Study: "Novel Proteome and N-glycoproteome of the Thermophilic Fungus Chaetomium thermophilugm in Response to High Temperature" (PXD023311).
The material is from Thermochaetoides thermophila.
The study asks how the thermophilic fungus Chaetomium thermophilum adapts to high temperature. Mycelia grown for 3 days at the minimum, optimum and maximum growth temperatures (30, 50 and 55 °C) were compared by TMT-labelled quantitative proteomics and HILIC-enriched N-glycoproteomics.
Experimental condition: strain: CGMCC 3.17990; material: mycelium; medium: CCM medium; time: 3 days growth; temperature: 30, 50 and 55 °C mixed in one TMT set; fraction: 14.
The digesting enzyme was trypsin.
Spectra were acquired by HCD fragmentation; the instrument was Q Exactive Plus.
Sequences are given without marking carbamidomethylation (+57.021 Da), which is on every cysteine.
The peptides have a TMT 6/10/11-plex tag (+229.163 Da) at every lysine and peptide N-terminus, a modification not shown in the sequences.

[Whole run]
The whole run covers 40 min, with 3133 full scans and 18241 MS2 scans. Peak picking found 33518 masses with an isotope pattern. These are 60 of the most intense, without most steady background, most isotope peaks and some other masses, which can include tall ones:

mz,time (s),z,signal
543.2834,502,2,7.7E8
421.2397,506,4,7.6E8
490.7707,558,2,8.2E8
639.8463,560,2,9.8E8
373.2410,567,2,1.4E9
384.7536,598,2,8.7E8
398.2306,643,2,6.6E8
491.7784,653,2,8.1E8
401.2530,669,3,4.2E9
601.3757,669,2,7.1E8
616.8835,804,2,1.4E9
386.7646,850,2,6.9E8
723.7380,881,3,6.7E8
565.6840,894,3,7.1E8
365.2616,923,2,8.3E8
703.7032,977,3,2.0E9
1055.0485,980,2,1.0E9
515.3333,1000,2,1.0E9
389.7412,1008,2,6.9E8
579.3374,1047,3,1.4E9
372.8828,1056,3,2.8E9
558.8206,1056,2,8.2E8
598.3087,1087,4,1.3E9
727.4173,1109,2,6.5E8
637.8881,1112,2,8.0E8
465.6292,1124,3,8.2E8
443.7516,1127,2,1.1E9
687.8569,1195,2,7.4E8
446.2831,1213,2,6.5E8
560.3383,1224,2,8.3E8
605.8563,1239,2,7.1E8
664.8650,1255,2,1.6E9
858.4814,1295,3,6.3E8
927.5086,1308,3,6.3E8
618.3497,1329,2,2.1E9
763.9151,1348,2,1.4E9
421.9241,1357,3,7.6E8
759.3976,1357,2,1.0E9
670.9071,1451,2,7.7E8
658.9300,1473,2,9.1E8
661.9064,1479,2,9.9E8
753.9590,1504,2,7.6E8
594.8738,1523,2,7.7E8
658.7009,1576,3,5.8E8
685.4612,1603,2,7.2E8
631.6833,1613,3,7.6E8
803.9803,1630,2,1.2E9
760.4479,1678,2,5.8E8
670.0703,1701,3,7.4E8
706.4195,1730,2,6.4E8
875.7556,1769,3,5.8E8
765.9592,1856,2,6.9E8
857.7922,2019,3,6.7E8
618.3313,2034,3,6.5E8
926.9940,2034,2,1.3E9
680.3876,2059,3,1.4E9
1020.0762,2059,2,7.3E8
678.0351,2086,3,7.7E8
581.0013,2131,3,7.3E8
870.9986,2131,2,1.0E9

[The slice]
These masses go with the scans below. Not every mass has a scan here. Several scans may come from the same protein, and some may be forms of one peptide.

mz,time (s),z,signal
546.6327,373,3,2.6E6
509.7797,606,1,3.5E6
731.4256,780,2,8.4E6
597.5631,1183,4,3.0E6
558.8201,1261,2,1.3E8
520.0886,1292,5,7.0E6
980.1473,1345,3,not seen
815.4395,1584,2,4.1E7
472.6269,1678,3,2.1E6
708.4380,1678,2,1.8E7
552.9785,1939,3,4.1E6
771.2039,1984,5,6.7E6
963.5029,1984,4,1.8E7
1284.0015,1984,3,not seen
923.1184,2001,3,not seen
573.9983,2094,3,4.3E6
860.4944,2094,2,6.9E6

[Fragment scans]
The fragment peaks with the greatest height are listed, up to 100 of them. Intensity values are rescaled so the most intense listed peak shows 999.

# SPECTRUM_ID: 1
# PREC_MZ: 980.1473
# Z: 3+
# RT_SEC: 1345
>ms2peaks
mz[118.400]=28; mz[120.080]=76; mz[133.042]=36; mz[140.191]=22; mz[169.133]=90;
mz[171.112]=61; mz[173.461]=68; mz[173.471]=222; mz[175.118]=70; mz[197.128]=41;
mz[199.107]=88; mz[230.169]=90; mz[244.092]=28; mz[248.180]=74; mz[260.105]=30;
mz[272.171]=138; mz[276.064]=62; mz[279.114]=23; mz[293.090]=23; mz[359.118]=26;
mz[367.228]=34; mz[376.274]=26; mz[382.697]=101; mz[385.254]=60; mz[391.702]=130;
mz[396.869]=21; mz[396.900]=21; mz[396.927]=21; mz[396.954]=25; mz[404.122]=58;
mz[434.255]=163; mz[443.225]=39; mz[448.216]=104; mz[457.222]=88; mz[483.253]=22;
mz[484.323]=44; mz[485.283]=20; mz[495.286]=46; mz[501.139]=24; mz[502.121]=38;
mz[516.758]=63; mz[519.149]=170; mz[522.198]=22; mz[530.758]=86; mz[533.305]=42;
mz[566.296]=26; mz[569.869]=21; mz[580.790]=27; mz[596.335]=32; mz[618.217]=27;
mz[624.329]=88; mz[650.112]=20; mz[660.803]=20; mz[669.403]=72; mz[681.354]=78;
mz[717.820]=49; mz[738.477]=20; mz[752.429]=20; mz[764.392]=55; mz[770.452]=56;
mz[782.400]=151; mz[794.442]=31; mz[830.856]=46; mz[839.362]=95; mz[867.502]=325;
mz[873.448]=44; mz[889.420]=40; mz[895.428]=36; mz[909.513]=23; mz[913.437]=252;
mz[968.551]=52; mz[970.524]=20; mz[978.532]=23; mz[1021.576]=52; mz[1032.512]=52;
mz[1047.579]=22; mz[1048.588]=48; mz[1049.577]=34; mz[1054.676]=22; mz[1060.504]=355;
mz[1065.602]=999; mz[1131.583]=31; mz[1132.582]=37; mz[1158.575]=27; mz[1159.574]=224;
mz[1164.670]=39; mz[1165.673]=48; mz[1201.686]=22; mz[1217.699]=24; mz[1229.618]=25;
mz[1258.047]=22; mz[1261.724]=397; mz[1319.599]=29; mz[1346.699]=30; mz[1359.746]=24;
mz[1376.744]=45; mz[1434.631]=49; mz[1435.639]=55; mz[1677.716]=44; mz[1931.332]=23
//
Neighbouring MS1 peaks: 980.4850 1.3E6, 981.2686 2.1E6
Annotation: [(1065.60, "y10"), (1261.72, "y12"), (1060.50, "b8"), (867.50, "y8"), (913.44, "b7"), (1159.57, "b9"), (519.15, "int. CDQD"), (434.26, "y8^2+"), (782.40, "b6"), (272.17, "y2"), (391.70, "b6^2+"), (448.22, "b7-H2O^2+"), (382.70, "b6-H2O^2+"), (839.36, "b13^2+"), (169.13, "int. PV-CO"), (230.17, "cleaved tag"), (199.11, "int. PT"), (624.33, "b4"), (457.22, "b7^2+"), (530.76, "b8^2+"), (681.35, "b5"), (120.08, "imm F"), (669.40, "y6"), (175.12, "y1"), (276.06, "int. CD"), (171.11, "int. PT-CO"), (385.25, "y3"), (404.12, "int. CDQ"), (770.45, "y7"), (764.39, "b6-H2O"), (1435.64, "b11 iso1"), (1032.51, "a8"), (968.55, "y9"), (1434.63, "b11"), (717.82, "b11^2+"), (1165.67, "y11 iso1"), (495.29, "b3"), (830.86, "b13-NH3^2+"), (1376.74, "y13"), (1677.72, "b13"), (484.32, "y4"), (533.31, "y10^2+"), (197.13, "int. PV"), (1164.67, "y11"), (1132.58, "a9 iso1"), (133.04, "imm C(cam)"), (895.43, "b7-H2O"), (367.23, "b1"), (596.34, "a4"), (1131.58, "a9"), (260.11, "int. VC"), (1319.60, "b10"), (244.09, "int. DQ"), (359.12, "int. DQD"), (279.11, "int. MF"), (483.25, "int. PTGQV"), (522.20, "int. FVCD")]
First choice: HGAEGTMFVCDQDPVPTPTGQVLPR - 99%
Protein: M7G(5')pppn diphosphatase-like protein (CTHT_0068900, G0SH67, Chaetomium thermophilum)

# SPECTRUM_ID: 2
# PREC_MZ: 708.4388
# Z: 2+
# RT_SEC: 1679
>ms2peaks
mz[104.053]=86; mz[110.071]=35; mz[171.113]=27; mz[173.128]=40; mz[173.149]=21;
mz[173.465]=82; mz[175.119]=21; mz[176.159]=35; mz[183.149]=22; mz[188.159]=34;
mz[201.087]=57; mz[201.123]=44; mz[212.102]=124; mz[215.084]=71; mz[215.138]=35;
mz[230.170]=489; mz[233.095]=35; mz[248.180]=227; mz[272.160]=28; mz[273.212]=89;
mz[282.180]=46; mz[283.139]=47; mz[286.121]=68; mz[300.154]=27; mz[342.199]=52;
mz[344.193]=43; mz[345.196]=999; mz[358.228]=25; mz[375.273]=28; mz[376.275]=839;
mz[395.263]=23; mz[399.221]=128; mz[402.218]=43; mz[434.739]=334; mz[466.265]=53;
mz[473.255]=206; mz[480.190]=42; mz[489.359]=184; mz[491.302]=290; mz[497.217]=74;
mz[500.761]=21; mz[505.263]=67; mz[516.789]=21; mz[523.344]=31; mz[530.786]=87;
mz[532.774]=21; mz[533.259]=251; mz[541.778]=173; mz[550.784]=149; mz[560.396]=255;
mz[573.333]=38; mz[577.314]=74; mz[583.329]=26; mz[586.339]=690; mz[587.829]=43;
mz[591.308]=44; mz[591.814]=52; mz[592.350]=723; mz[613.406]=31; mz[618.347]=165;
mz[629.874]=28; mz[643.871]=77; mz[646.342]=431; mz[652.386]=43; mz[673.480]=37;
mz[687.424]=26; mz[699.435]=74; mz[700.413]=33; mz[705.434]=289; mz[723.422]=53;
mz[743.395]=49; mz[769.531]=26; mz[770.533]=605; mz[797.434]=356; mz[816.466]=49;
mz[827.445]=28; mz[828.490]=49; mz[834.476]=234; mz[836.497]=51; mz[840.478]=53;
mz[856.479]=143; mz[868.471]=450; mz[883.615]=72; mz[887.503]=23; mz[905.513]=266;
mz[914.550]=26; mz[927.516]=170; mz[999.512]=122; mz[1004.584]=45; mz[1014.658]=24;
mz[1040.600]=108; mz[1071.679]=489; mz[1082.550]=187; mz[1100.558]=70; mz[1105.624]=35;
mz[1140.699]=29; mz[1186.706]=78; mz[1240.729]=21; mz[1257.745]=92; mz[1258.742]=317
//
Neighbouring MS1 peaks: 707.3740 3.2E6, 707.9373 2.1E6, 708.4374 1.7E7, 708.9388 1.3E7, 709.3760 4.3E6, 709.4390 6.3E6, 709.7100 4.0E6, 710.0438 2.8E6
Annotation: [(345.20, "b1"), (376.28, "y1"), (770.53, "y5"), (230.17, "cleaved tag"), (1071.68, "y8"), (646.34, "b4"), (560.40, "y3"), (533.26, "b3"), (489.36, "y2"), (927.52, "b7"), (618.35, "a4"), (856.48, "b6"), (1040.60, "b8"), (104.05, "imm M"), (699.44, "prec-H2O^2+"), (883.62, "y6"), (505.26, "a3"), (743.40, "b5"), (828.49, "a6"), (282.18, "int. PIA"), (402.22, "b2"), (673.48, "y4"), (1014.66, "y7"), (395.26, "int. LPIA")]
First choice: N[Deamidated]GMLPIAIK - 99%
Protein: 3-isopropylmalate dehydratase (CTHT_0030240, G0S3Q4, Chaetomium thermophilum)

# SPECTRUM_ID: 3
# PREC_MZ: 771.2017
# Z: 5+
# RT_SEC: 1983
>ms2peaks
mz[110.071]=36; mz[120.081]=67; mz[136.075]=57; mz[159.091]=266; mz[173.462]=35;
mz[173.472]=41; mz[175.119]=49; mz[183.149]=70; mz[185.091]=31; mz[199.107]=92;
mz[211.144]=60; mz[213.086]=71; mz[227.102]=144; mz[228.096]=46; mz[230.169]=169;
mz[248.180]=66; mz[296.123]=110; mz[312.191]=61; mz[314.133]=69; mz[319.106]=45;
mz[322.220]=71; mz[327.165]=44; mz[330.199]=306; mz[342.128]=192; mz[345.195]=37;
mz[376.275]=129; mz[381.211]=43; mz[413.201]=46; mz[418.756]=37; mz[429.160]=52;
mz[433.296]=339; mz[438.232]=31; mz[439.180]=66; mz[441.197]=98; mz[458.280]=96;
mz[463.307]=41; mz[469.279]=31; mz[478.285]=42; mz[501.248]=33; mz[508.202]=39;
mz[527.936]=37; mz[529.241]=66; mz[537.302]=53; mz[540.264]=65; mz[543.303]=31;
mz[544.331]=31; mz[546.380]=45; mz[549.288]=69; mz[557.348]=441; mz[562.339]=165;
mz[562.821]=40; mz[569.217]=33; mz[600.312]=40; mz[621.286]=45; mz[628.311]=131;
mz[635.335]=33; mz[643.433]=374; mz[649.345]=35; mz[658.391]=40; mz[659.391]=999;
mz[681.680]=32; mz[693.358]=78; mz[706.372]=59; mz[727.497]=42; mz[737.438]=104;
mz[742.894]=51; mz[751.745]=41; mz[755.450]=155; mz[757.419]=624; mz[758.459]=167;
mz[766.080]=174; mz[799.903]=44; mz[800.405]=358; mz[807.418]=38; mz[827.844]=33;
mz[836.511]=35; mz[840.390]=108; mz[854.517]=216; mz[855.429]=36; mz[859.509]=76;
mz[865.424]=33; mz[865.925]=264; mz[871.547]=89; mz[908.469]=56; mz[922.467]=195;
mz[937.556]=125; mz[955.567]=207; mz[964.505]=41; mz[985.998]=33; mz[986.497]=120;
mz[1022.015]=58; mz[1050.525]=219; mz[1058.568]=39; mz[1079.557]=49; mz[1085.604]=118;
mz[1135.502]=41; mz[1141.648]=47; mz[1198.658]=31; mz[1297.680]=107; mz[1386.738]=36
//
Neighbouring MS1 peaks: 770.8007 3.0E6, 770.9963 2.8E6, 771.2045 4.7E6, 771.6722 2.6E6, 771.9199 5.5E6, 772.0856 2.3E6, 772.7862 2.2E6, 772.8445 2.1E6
Annotation: [(659.39, "y4"), (557.35, "b3"), (433.30, "y2"), (330.20, "y4^2+"), (159.09, "imm W"), (854.52, "b6"), (955.57, "b7"), (342.13, "int. PED"), (230.17, "cleaved tag"), (562.34, "y3"), (755.45, "b5"), (628.31, "int. PITGCV"), (376.28, "y1"), (937.56, "b7-H2O"), (1085.60, "y8"), (296.12, "int. SPE-H2O"), (1297.68, "y10"), (737.44, "b5-H2O"), (441.20, "int. PEDV"), (458.28, "b2"), (859.51, "y6"), (314.13, "int. SPE"), (439.18, "int. PDPE"), (529.24, "int. PITGC"), (540.26, "int. PEDVV"), (312.19, "int. PIT"), (429.16, "int. SPED"), (1141.65, "b8"), (319.11, "int. TGC"), (345.20, "b1"), (1386.74, "b11"), (836.51, "b6-H2O"), (649.35, "y10^2+"), (1198.66, "b9"), (544.33, "y3-H2O"), (543.30, "y8^2+")]
First choice: DIVPTVTWGTSPEDVVPITGCVPDPESLPEGK via the M+2 peak - 99%
Protein: 3-isopropylmalate dehydratase (CTHT_0030240, G0S3Q4, Chaetomium thermophilum)

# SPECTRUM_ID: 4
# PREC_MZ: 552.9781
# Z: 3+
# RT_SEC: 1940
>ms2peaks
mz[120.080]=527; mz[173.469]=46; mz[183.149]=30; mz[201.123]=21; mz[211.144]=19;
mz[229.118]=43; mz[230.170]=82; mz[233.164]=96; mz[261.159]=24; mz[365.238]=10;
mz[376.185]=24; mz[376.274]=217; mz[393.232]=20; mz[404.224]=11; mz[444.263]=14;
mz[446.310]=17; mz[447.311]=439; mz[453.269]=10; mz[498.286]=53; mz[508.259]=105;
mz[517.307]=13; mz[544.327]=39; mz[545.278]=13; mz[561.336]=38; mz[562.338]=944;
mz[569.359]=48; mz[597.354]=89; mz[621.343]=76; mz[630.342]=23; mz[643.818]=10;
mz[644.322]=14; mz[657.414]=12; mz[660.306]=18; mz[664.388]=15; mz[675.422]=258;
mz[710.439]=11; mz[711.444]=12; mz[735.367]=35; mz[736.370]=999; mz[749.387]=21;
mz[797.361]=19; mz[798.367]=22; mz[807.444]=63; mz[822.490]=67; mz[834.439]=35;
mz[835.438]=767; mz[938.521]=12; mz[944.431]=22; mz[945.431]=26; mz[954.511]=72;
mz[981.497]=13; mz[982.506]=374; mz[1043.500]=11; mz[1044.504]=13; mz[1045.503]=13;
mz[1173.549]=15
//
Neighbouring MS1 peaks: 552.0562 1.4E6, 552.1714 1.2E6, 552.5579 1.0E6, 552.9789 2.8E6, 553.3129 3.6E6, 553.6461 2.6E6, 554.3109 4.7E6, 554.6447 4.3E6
Annotation: [(736.37, "b4"), (562.34, "y3"), (835.44, "b5"), (120.08, "imm F"), (447.31, "y2"), (982.51, "b6"), (675.42, "y4"), (376.27, "y1"), (508.26, "b2"), (233.16, "int. FI-CO"), (230.17, "cleaved tag"), (621.34, "b3"), (954.51, "a6"), (822.49, "y5"), (807.44, "a5"), (229.12, "int. DI"), (544.33, "y3-H2O"), (261.16, "int. FI"), (376.19, "int. FID"), (201.12, "int. DI-CO"), (393.23, "b1"), (657.41, "y4-H2O"), (365.24, "a1")]
First choice: YDIDVFIDAK - 99%
Protein: 3-isopropylmalate dehydratase (CTHT_0030240, G0S3Q4, Chaetomium thermophilum)

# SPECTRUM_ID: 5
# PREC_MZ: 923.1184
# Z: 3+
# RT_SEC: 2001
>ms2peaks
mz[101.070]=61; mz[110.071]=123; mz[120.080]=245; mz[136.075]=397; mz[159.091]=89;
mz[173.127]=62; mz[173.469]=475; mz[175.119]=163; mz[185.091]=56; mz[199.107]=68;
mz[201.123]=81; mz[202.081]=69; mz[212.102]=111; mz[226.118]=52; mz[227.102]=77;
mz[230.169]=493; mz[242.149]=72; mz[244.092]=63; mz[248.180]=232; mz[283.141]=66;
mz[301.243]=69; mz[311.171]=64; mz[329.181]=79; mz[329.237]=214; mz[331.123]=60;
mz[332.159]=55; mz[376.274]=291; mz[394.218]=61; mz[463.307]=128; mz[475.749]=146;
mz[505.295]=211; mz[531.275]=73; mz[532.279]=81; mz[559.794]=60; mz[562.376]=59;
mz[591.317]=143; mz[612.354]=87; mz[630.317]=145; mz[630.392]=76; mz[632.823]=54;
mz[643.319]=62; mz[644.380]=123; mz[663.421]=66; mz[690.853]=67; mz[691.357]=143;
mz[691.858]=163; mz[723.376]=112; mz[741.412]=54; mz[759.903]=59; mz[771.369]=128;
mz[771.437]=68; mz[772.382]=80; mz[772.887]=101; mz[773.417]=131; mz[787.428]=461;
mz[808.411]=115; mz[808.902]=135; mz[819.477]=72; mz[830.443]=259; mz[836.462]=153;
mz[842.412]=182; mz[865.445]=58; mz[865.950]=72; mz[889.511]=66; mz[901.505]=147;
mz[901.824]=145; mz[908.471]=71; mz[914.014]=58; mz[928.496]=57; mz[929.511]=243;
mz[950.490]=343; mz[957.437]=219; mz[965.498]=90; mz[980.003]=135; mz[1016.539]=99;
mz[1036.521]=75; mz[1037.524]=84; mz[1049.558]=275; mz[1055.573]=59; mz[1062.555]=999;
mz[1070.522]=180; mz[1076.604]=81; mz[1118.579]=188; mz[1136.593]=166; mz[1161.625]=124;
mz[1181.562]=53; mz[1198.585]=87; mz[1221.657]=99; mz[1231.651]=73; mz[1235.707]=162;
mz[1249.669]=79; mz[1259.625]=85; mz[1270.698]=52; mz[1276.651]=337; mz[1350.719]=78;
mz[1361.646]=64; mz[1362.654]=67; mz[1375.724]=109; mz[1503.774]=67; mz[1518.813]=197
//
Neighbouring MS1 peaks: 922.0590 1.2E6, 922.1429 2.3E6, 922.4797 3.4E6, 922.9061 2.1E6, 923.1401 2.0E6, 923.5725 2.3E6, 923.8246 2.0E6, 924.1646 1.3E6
Annotation: [(230.17, "cleaved tag"), (136.08, "imm Y"), (830.44, "b6"), (120.08, "imm F"), (929.51, "b7"), (957.44, "y9"), (842.41, "y8"), (1070.52, "y10"), (175.12, "y1"), (773.42, "b5"), (771.37, "y7"), (644.38, "b4"), (1016.54, "b8"), (1198.59, "y11"), (1259.63, "b10"), (1362.65, "y12 iso1"), (1361.65, "y12"), (244.09, "int. N[Deamidated]AG"), (643.32, "y5"), (101.07, "imm Q"), (331.12, "int. SNE"), (1181.56, "y11-NH3")]
First choice: EATIEGVSNEFYQLN[Deamidated]AGATGFYR - 99%
Protein: Aminopeptidase (CTHT_0020550, G0S3C8, Chaetomium thermophilum)

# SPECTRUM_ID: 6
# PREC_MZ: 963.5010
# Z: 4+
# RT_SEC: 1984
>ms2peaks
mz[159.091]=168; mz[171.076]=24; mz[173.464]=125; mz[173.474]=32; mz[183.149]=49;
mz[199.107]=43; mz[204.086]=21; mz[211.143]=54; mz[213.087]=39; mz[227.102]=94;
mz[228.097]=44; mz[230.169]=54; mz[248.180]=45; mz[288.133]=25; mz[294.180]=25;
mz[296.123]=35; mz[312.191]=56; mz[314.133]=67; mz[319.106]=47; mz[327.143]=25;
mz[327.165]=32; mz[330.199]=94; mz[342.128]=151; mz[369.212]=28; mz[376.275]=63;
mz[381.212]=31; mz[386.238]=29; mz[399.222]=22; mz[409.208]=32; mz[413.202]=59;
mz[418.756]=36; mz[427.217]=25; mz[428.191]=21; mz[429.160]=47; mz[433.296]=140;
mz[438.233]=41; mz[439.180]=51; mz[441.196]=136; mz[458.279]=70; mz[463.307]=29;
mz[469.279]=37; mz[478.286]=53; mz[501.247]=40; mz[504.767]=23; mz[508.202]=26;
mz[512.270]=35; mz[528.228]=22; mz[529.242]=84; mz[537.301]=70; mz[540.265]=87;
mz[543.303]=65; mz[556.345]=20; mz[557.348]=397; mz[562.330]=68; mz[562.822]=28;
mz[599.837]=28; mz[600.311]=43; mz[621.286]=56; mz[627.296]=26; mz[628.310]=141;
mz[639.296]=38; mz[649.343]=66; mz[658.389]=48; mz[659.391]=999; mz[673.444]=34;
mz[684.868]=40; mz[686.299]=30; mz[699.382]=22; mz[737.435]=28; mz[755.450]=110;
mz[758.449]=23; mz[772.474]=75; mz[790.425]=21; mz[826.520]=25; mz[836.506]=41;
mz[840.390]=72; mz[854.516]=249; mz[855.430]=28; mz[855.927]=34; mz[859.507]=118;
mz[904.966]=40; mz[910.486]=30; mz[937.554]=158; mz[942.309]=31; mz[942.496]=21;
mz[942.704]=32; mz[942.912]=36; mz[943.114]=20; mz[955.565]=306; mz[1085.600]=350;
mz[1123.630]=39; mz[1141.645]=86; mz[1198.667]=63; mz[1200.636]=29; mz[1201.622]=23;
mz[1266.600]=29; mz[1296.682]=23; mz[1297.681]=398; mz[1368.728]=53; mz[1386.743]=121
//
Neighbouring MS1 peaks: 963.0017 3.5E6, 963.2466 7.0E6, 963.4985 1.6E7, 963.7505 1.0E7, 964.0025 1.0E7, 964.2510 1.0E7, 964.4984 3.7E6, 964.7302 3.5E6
Annotation: [(659.39, "y4"), (1297.68, "y10"), (557.35, "b3"), (1085.60, "y8"), (955.57, "b7"), (854.52, "b6"), (159.09, "imm W"), (937.55, "b7-H2O"), (342.13, "int. PED"), (628.31, "int. PITGCV"), (433.30, "y2"), (441.20, "int. PEDV"), (1386.74, "b11"), (859.51, "y6"), (755.45, "b5"), (330.20, "y4^2+"), (227.10, "int. PE"), (540.27, "int. PEDVV"), (1141.65, "b8"), (529.24, "int. PITGC"), (772.47, "y5"), (458.28, "b2"), (314.13, "int. SPE"), (649.34, "y10^2+"), (543.30, "y8^2+"), (376.28, "y1"), (1198.67, "b9"), (312.19, "int. PIT"), (211.14, "int. PI"), (230.17, "cleaved tag"), (1368.73, "b11-H2O"), (439.18, "int. PDPE"), (183.15, "int. PI-CO"), (319.11, "int. TGC"), (429.16, "int. SPED"), (199.11, "int. PT"), (836.51, "b6-H2O"), (1123.63, "b8-H2O"), (213.09, "int. PD"), (639.30, "int. PDPESL"), (296.12, "int. SPE-H2O"), (409.21, "int. VPDP"), (1200.64, "y9"), (369.21, "int. PITG"), (737.44, "b5-H2O"), (288.13, "int. TW"), (826.52, "a6"), (294.18, "int. PIT-H2O"), (427.22, "int. PESL"), (399.22, "int. PTVT")]
First choice: DIVPTVTWGTSPEDVVPITGCVPDPESLPEGK via the M+1 peak - 99%
Protein: 3-isopropylmalate dehydratase (CTHT_0030240, G0S3Q4, Chaetomium thermophilum)

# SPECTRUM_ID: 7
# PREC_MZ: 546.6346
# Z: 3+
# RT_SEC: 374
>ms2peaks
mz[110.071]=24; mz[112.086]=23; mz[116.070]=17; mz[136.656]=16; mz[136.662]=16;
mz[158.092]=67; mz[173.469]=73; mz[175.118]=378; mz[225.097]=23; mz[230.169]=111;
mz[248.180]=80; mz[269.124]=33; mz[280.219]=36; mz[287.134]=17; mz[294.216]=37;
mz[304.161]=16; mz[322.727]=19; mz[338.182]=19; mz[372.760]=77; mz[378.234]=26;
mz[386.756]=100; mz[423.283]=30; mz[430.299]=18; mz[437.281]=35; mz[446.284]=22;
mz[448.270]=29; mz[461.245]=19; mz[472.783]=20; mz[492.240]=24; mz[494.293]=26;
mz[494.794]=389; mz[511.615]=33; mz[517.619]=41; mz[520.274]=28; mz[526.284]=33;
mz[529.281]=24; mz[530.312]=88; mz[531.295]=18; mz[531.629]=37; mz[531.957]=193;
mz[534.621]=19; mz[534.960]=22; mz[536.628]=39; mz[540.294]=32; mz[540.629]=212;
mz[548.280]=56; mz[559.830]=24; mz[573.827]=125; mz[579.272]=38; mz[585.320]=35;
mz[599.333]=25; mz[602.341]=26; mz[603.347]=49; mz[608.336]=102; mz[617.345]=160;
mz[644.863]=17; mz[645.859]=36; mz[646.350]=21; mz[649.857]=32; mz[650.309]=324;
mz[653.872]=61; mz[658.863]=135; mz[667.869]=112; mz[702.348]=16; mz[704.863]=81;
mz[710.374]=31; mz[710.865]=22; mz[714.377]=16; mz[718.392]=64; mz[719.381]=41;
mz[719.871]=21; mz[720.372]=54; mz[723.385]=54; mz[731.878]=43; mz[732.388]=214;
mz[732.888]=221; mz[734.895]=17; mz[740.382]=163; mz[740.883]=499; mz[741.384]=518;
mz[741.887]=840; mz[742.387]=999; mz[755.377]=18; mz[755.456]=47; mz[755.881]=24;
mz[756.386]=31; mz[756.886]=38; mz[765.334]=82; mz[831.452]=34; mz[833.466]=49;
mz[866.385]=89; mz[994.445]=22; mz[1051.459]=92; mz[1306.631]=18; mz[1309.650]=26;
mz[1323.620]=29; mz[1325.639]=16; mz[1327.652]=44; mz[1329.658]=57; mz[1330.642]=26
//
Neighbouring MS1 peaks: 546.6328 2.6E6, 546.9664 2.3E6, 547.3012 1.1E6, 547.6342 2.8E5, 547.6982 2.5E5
Annotation: [(494.79, "b5^2+"), (175.12, "y1"), (650.31, "y6"), (732.89, "b10^2+ iso1"), (732.39, "b10^2+"), (540.63, "prec-H2O^3+"), (617.35, "b8^2+"), (658.86, "b9-H2O^2+"), (573.83, "b7^2+"), (667.87, "b9^2+"), (230.17, "cleaved tag"), (608.34, "b8-H2O^2+"), (386.76, "b3^2+"), (1051.46, "y10"), (866.39, "y8"), (530.31, "b6^2+"), (765.33, "y7"), (158.09, "y1-NH3"), (723.39, "b10-H2O^2+"), (579.27, "y5"), (294.22, "b1^2+"), (437.28, "b4^2+"), (492.24, "y4"), (112.09, "imm R-NH3"), (994.45, "y9"), (322.73, "b2^2+"), (287.13, "y2-NH3"), (304.16, "y2")]
First choice: KGQTDASSTER - 99%
Protein: Signal recognition particle subunit SRP68 (CTHT_0033730, G0S5V2, Chaetomium thermophilum)

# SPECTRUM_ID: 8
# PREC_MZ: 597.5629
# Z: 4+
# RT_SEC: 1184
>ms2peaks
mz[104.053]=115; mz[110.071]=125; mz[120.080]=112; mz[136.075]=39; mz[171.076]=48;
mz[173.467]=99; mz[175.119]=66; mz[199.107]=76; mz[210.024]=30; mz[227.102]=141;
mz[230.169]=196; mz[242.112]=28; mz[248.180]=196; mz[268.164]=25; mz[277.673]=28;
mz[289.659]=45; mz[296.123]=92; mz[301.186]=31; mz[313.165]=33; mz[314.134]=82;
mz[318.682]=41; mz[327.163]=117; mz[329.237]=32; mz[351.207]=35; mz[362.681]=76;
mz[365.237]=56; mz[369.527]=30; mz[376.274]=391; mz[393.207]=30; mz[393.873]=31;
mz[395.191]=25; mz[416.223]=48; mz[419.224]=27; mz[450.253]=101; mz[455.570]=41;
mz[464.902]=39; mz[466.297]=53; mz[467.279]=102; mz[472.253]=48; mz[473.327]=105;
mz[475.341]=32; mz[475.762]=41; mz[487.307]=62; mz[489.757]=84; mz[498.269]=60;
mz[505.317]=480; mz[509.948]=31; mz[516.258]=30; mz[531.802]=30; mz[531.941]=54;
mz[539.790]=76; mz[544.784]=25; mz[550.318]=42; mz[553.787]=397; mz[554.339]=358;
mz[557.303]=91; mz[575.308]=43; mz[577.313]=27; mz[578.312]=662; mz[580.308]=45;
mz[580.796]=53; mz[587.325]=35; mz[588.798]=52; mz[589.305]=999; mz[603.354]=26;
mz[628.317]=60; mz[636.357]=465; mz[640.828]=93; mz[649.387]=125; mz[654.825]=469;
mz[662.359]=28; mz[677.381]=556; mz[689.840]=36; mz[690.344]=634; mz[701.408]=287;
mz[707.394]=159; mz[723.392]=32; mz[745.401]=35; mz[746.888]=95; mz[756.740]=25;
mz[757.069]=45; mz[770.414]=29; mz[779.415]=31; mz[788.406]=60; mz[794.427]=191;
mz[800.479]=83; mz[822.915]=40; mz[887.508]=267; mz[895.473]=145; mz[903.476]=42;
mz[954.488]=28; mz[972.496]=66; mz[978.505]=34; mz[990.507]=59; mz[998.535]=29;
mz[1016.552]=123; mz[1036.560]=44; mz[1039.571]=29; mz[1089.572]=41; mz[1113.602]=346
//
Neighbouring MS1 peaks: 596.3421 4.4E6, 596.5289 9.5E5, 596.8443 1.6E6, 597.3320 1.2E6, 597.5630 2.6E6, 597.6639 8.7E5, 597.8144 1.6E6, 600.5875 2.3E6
Annotation: [(589.31, "b9^2+"), (690.34, "b11^2+"), (505.32, "y2"), (654.83, "b10^2+"), (636.36, "y3"), (553.79, "b8^2+"), (376.27, "y1"), (230.17, "cleaved tag"), (794.43, "y5"), (707.39, "y4"), (895.47, "y6"), (110.07, "imm H"), (104.05, "imm M"), (120.08, "imm F"), (746.89, "b12^2+"), (489.76, "b7^2+"), (487.31, "y2-H2O"), (788.41, "b13-H2O^2+"), (628.32, "b16^3+"), (531.94, "b13^3+"), (466.30, "b2"), (580.80, "b9-NH3^2+"), (416.22, "b6^2+"), (318.68, "y3^2+"), (978.51, "b7"), (329.24, "b1"), (369.53, "b8^3+"), (393.21, "b9^3+"), (603.35, "b3"), (544.78, "b8-H2O^2+")]
First choice: VHHGGNFQAMAITSAMEK - 99%
Protein: Putative phenylalanine protein (CTHT_0020200, G0S396, Chaetomium thermophilum)

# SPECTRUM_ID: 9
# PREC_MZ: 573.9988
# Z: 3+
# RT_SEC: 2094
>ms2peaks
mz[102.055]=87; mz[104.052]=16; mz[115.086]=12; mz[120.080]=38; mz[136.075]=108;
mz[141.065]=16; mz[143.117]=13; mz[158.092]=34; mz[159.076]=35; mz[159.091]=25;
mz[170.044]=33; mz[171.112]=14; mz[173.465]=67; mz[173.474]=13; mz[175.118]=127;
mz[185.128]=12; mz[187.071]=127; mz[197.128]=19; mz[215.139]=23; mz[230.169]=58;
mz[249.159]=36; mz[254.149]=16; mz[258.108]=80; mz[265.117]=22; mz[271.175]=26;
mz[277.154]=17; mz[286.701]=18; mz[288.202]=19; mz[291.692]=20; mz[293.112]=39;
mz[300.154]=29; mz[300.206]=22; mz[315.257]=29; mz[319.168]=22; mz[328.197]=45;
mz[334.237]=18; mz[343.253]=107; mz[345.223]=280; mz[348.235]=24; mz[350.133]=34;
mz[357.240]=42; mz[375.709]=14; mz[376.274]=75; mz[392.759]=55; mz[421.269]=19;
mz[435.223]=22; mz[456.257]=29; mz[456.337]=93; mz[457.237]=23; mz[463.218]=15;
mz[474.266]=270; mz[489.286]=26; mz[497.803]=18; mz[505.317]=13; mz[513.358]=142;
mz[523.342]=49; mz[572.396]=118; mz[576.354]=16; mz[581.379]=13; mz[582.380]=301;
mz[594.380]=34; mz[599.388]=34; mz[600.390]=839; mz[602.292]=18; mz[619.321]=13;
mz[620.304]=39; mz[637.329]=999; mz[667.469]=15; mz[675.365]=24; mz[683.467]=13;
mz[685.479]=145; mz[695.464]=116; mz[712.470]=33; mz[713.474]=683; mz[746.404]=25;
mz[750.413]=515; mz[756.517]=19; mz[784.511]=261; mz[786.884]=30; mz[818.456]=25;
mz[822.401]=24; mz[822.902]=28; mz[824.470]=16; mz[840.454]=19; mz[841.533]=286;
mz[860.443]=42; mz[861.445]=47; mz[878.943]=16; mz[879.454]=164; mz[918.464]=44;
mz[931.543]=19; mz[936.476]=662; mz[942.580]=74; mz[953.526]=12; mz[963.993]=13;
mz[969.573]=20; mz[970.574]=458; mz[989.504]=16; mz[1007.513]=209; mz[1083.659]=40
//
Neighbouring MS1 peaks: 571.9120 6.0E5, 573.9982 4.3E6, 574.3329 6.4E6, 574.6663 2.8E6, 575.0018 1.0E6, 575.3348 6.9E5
Annotation: [(637.33, "y5"), (600.39, "b4"), (713.47, "b5"), (936.48, "y8"), (750.41, "y6"), (970.57, "b8"), (582.38, "b4-H2O"), (841.53, "b7"), (345.22, "y3"), (474.27, "y4"), (784.51, "b6"), (1007.51, "y9"), (879.45, "y7"), (685.48, "a5"), (513.36, "b3"), (175.12, "y1"), (187.07, "int. GE"), (572.40, "a4"), (695.46, "b5-H2O"), (136.08, "imm Y"), (343.25, "b1"), (456.34, "b2"), (102.06, "imm E"), (258.11, "int. AGE"), (942.58, "a8"), (230.17, "cleaved tag"), (861.45, "y7-H2O"), (328.20, "y3-NH3"), (918.46, "y8-H2O"), (1083.66, "b9"), (620.30, "y5-NH3"), (293.11, "int. YE"), (249.16, "int. IY-CO"), (159.08, "int. GE-CO"), (350.13, "int. YEG"), (158.09, "y1-NH3"), (315.26, "a1"), (456.26, "y4-H2O"), (300.15, "int. GEI"), (271.18, "y2-NH3"), (457.24, "y4-NH3"), (319.17, "y5^2+"), (265.12, "int. YE-CO"), (756.52, "a6"), (288.20, "y2"), (277.15, "int. IY"), (989.50, "y9-H2O"), (463.22, "int. GEIY"), (375.71, "y6^2+"), (171.11, "int. LG"), (619.32, "y5-H2O"), (143.12, "int. LG-CO"), (185.13, "int. LA")]
First choice: ILGSLAGEIYEGLR - 99%
Protein: Putative phenylalanine protein (CTHT_0020200, G0S396, Chaetomium thermophilum)

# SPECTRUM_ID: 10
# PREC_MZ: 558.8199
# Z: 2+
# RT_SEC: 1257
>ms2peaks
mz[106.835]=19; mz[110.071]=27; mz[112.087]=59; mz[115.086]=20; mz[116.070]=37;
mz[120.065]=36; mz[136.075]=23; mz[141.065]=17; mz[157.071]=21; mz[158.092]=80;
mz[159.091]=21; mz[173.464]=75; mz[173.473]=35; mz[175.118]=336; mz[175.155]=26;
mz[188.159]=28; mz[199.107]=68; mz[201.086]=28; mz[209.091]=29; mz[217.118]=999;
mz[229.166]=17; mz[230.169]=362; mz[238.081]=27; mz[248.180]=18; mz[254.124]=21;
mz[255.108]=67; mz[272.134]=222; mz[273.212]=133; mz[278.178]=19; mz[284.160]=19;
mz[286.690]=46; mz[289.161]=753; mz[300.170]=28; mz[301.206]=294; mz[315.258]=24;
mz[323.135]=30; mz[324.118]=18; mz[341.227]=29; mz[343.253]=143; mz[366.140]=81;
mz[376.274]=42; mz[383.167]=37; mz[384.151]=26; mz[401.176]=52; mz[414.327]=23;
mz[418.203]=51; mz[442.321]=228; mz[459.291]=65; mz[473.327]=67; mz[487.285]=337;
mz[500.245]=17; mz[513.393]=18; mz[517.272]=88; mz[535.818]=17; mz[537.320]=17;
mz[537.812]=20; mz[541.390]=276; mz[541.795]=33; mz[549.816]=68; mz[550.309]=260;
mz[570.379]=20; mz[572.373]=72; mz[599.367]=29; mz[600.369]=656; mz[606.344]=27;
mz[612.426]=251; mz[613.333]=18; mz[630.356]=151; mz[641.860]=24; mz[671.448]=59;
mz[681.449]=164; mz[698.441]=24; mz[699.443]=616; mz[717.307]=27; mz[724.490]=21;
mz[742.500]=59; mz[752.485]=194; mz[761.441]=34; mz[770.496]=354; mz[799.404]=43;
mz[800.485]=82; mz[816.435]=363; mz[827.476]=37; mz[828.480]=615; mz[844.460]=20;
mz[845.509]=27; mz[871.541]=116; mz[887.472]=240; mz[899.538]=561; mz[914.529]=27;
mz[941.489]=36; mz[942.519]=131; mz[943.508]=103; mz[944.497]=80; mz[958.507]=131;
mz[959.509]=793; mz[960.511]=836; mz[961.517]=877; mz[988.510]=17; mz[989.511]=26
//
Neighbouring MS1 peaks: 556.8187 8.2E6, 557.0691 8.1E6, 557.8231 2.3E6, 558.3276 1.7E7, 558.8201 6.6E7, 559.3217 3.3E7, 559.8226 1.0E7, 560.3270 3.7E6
Annotation: [(289.16, "y2"), (600.37, "b3"), (699.44, "b4"), (828.48, "b5"), (816.44, "y6"), (230.17, "cleaved tag"), (487.29, "b2"), (175.12, "y1"), (301.21, "b1"), (550.31, "prec-NH3^2+"), (272.13, "y2-NH3"), (630.36, "y5"), (273.21, "a1"), (942.52, "b6"), (517.27, "y4"), (800.49, "a5"), (158.09, "y1-NH3"), (572.37, "a3"), (549.82, "prec-H2O^2+"), (459.29, "a2"), (112.09, "imm R-NH3"), (401.18, "y3-NH3"), (418.20, "y3"), (799.40, "y6-NH3"), (914.53, "a6"), (159.09, "imm W"), (613.33, "y5-NH3"), (500.25, "y4-NH3")]
First choice: AWLVENR - 99%
Protein: Aminopeptidase (CTHT_0020550, G0S3C8, Chaetomium thermophilum)

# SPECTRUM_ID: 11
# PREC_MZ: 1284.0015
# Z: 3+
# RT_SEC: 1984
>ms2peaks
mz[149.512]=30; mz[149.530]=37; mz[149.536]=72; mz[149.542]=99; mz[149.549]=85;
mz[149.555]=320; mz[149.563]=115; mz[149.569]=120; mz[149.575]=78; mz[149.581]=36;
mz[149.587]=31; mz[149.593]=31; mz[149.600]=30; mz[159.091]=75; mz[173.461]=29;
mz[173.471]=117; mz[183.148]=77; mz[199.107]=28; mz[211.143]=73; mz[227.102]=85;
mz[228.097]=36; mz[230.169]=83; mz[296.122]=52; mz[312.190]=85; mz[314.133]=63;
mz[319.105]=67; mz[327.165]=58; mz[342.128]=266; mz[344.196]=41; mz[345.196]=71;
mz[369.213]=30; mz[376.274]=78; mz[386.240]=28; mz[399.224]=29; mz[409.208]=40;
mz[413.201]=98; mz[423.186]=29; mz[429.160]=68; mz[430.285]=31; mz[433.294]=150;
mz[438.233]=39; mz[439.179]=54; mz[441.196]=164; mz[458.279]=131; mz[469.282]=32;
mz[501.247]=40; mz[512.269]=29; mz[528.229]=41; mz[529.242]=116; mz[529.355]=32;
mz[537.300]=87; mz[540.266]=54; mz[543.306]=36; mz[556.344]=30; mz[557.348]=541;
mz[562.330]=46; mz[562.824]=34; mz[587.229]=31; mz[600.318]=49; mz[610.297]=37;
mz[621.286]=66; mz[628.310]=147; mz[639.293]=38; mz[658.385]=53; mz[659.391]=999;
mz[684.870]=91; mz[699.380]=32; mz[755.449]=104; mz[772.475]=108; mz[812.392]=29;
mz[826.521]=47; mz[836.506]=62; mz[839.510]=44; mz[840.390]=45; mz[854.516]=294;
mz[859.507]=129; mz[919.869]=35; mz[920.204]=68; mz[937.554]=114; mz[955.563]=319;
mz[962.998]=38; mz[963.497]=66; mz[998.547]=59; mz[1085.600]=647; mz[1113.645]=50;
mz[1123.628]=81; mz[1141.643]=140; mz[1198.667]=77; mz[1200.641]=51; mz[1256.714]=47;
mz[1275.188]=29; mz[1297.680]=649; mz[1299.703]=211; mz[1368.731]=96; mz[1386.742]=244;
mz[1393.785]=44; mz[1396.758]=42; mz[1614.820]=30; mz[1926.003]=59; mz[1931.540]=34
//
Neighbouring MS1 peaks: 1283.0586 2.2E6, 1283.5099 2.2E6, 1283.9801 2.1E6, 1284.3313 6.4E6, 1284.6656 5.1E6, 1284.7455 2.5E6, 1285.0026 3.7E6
Annotation: [(659.39, "y4"), (1297.68, "y10"), (1085.60, "y8"), (557.35, "b3"), (955.56, "b7"), (854.52, "b6"), (342.13, "int. PED"), (1386.74, "b11"), (1299.70, "b10"), (441.20, "int. PEDV"), (433.29, "y2"), (628.31, "int. PITGCV"), (1141.64, "b8"), (458.28, "b2"), (859.51, "y6"), (529.24, "int. PITGC"), (937.55, "b7-H2O"), (772.48, "y5"), (755.45, "b5"), (1368.73, "b11-H2O"), (227.10, "int. PE"), (312.19, "int. PIT"), (230.17, "cleaved tag"), (1123.63, "b8-H2O"), (376.27, "y1"), (1198.67, "b9"), (183.15, "int. PI-CO"), (159.09, "imm W"), (211.14, "int. PI"), (345.20, "b1"), (429.16, "int. SPED"), (319.11, "int. TGC"), (963.50, "y16^2+ iso1"), (314.13, "int. SPE"), (836.51, "b6-H2O"), (1926.00, "b16"), (439.18, "int. PDPE"), (540.27, "int. PEDVV"), (296.12, "int. SPE-H2O"), (1113.65, "a8"), (826.52, "a6"), (1396.76, "y11"), (409.21, "int. VPDP"), (639.29, "int. PDPESL"), (963.00, "y16^2+"), (543.31, "y8^2+"), (529.36, "a3"), (430.29, "a2"), (369.21, "int. PITG"), (399.22, "int. PTVT"), (199.11, "int. PT")]
First choice: DIVPTVTWGTSPEDVVPITGCVPDPESLPEGK - 99%
Protein: 3-isopropylmalate dehydratase (CTHT_0030240, G0S3Q4, Chaetomium thermophilum)

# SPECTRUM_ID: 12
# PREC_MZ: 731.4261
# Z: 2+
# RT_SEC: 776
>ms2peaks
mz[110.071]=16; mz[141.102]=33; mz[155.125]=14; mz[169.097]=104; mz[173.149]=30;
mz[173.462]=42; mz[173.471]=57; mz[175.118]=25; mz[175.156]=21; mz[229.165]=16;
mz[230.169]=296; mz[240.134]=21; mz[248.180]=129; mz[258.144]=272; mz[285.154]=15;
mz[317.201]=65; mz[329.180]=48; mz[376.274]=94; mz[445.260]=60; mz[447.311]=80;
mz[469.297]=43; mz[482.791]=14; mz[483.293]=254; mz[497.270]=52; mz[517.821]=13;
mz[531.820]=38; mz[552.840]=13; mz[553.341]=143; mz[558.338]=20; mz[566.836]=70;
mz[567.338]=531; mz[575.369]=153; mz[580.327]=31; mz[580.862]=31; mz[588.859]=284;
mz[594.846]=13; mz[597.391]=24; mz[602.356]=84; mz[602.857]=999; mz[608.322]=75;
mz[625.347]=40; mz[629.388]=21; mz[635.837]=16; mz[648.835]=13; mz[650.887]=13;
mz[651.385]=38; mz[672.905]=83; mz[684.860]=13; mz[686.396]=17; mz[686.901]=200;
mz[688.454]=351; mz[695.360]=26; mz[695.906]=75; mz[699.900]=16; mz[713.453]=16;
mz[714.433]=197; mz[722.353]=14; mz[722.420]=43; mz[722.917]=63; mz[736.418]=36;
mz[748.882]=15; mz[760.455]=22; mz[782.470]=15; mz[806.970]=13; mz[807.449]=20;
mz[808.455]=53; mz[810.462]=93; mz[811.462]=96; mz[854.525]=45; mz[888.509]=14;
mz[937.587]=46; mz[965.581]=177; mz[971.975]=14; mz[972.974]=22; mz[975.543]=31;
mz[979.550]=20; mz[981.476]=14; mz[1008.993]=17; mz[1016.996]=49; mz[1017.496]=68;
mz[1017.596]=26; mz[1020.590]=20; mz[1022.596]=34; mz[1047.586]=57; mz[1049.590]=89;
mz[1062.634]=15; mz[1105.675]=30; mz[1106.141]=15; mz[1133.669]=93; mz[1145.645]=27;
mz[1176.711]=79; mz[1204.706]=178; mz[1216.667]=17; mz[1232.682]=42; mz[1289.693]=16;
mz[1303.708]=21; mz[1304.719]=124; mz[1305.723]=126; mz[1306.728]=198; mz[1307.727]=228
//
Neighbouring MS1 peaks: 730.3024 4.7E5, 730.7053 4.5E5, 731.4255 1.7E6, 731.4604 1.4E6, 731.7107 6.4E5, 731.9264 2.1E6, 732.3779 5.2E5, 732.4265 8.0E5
Annotation: [(602.86, "b7^2+"), (567.34, "b6^2+"), (230.17, "cleaved tag"), (258.14, "y3"), (686.90, "b9^2+"), (1204.71, "b7"), (965.58, "b4"), (1133.67, "b6"), (1176.71, "a7"), (608.32, "b3"), (317.20, "b1"), (722.92, "prec-NH3^2+"), (445.26, "b2"), (497.27, "y6"), (329.18, "y4"), (937.59, "a4"), (854.53, "y7"), (722.42, "prec-H2O^2+"), (651.39, "b8^2+"), (531.82, "b5^2+"), (580.33, "a3"), (1105.68, "a6"), (1145.65, "y9"), (1017.60, "y8"), (597.39, "int. KPAA"), (240.13, "y3-H2O"), (558.34, "b6-H2O^2+"), (1062.63, "b5")]
First choice: SQYKPAAPAA - 99%
Protein: Aminopeptidase (CTHT_0020550, G0S3C8, Chaetomium thermophilum)

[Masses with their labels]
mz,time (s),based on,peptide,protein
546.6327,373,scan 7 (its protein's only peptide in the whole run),KGQTDASSTER,Signal recognition particle subunit SRP68 (G0S5V2) (rests on one peptide)
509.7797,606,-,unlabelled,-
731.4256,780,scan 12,SQYKPAAPAA,Aminopeptidase (G0S3C8)
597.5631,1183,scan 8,VHHGGNFQAMAITSAMEK,Putative phenylalanine protein (G0S396)
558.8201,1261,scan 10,AWLVENR,Aminopeptidase (G0S3C8)
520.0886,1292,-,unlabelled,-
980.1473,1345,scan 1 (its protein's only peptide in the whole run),HGAEGTMFVCDQDPVPTPTGQVLPR,M7G(5')pppn diphosphatase-like protein (G0SH67) (rests on one peptide)
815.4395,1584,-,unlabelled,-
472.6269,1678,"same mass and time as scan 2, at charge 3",N[Deamidated]GMLPIAIK,3-isopropylmalate dehydratase (G0S3Q4)
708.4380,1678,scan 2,N[Deamidated]GMLPIAIK,3-isopropylmalate dehydratase (G0S3Q4)
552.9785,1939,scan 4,YDIDVFIDAK,3-isopropylmalate dehydratase (G0S3Q4)
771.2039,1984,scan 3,DIVPTVTWGTSPEDVVPITGCVPDPESLPEGK via the M+2 peak,3-isopropylmalate dehydratase (G0S3Q4)
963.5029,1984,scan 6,DIVPTVTWGTSPEDVVPITGCVPDPESLPEGK via the M+1 peak,3-isopropylmalate dehydratase (G0S3Q4)
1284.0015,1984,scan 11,DIVPTVTWGTSPEDVVPITGCVPDPESLPEGK,3-isopropylmalate dehydratase (G0S3Q4)
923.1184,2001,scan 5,EATIEGVSNEFYQLN[Deamidated]AGATGFYR,Aminopeptidase (G0S3C8)
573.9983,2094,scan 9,ILGSLAGEIYEGLR,Putative phenylalanine protein (G0S396)
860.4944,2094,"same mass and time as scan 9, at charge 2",ILGSLAGEIYEGLR,Putative phenylalanine protein (G0S396)

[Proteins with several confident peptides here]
- Scans 2, 3, 4, 6 and 11: 3 peptides of 3-isopropylmalate dehydratase (CTHT_0030240, G0S3Q4, Chaetomium thermophilum). These scans cover residues 287-328 and 659-667 of its 783 residues.
- Scans 5, 10 and 12: 3 peptides of Aminopeptidase (CTHT_0020550, G0S3C8, Chaetomium thermophilum). These scans cover residues 116-125, 527-549 and 876-882 of its 884 residues.
- Scans 8 and 9: 2 peptides of Putative phenylalanine protein (CTHT_0020200, G0S396, Chaetomium thermophilum). These scans cover residues 390-407 and 687-700 of its 719 residues.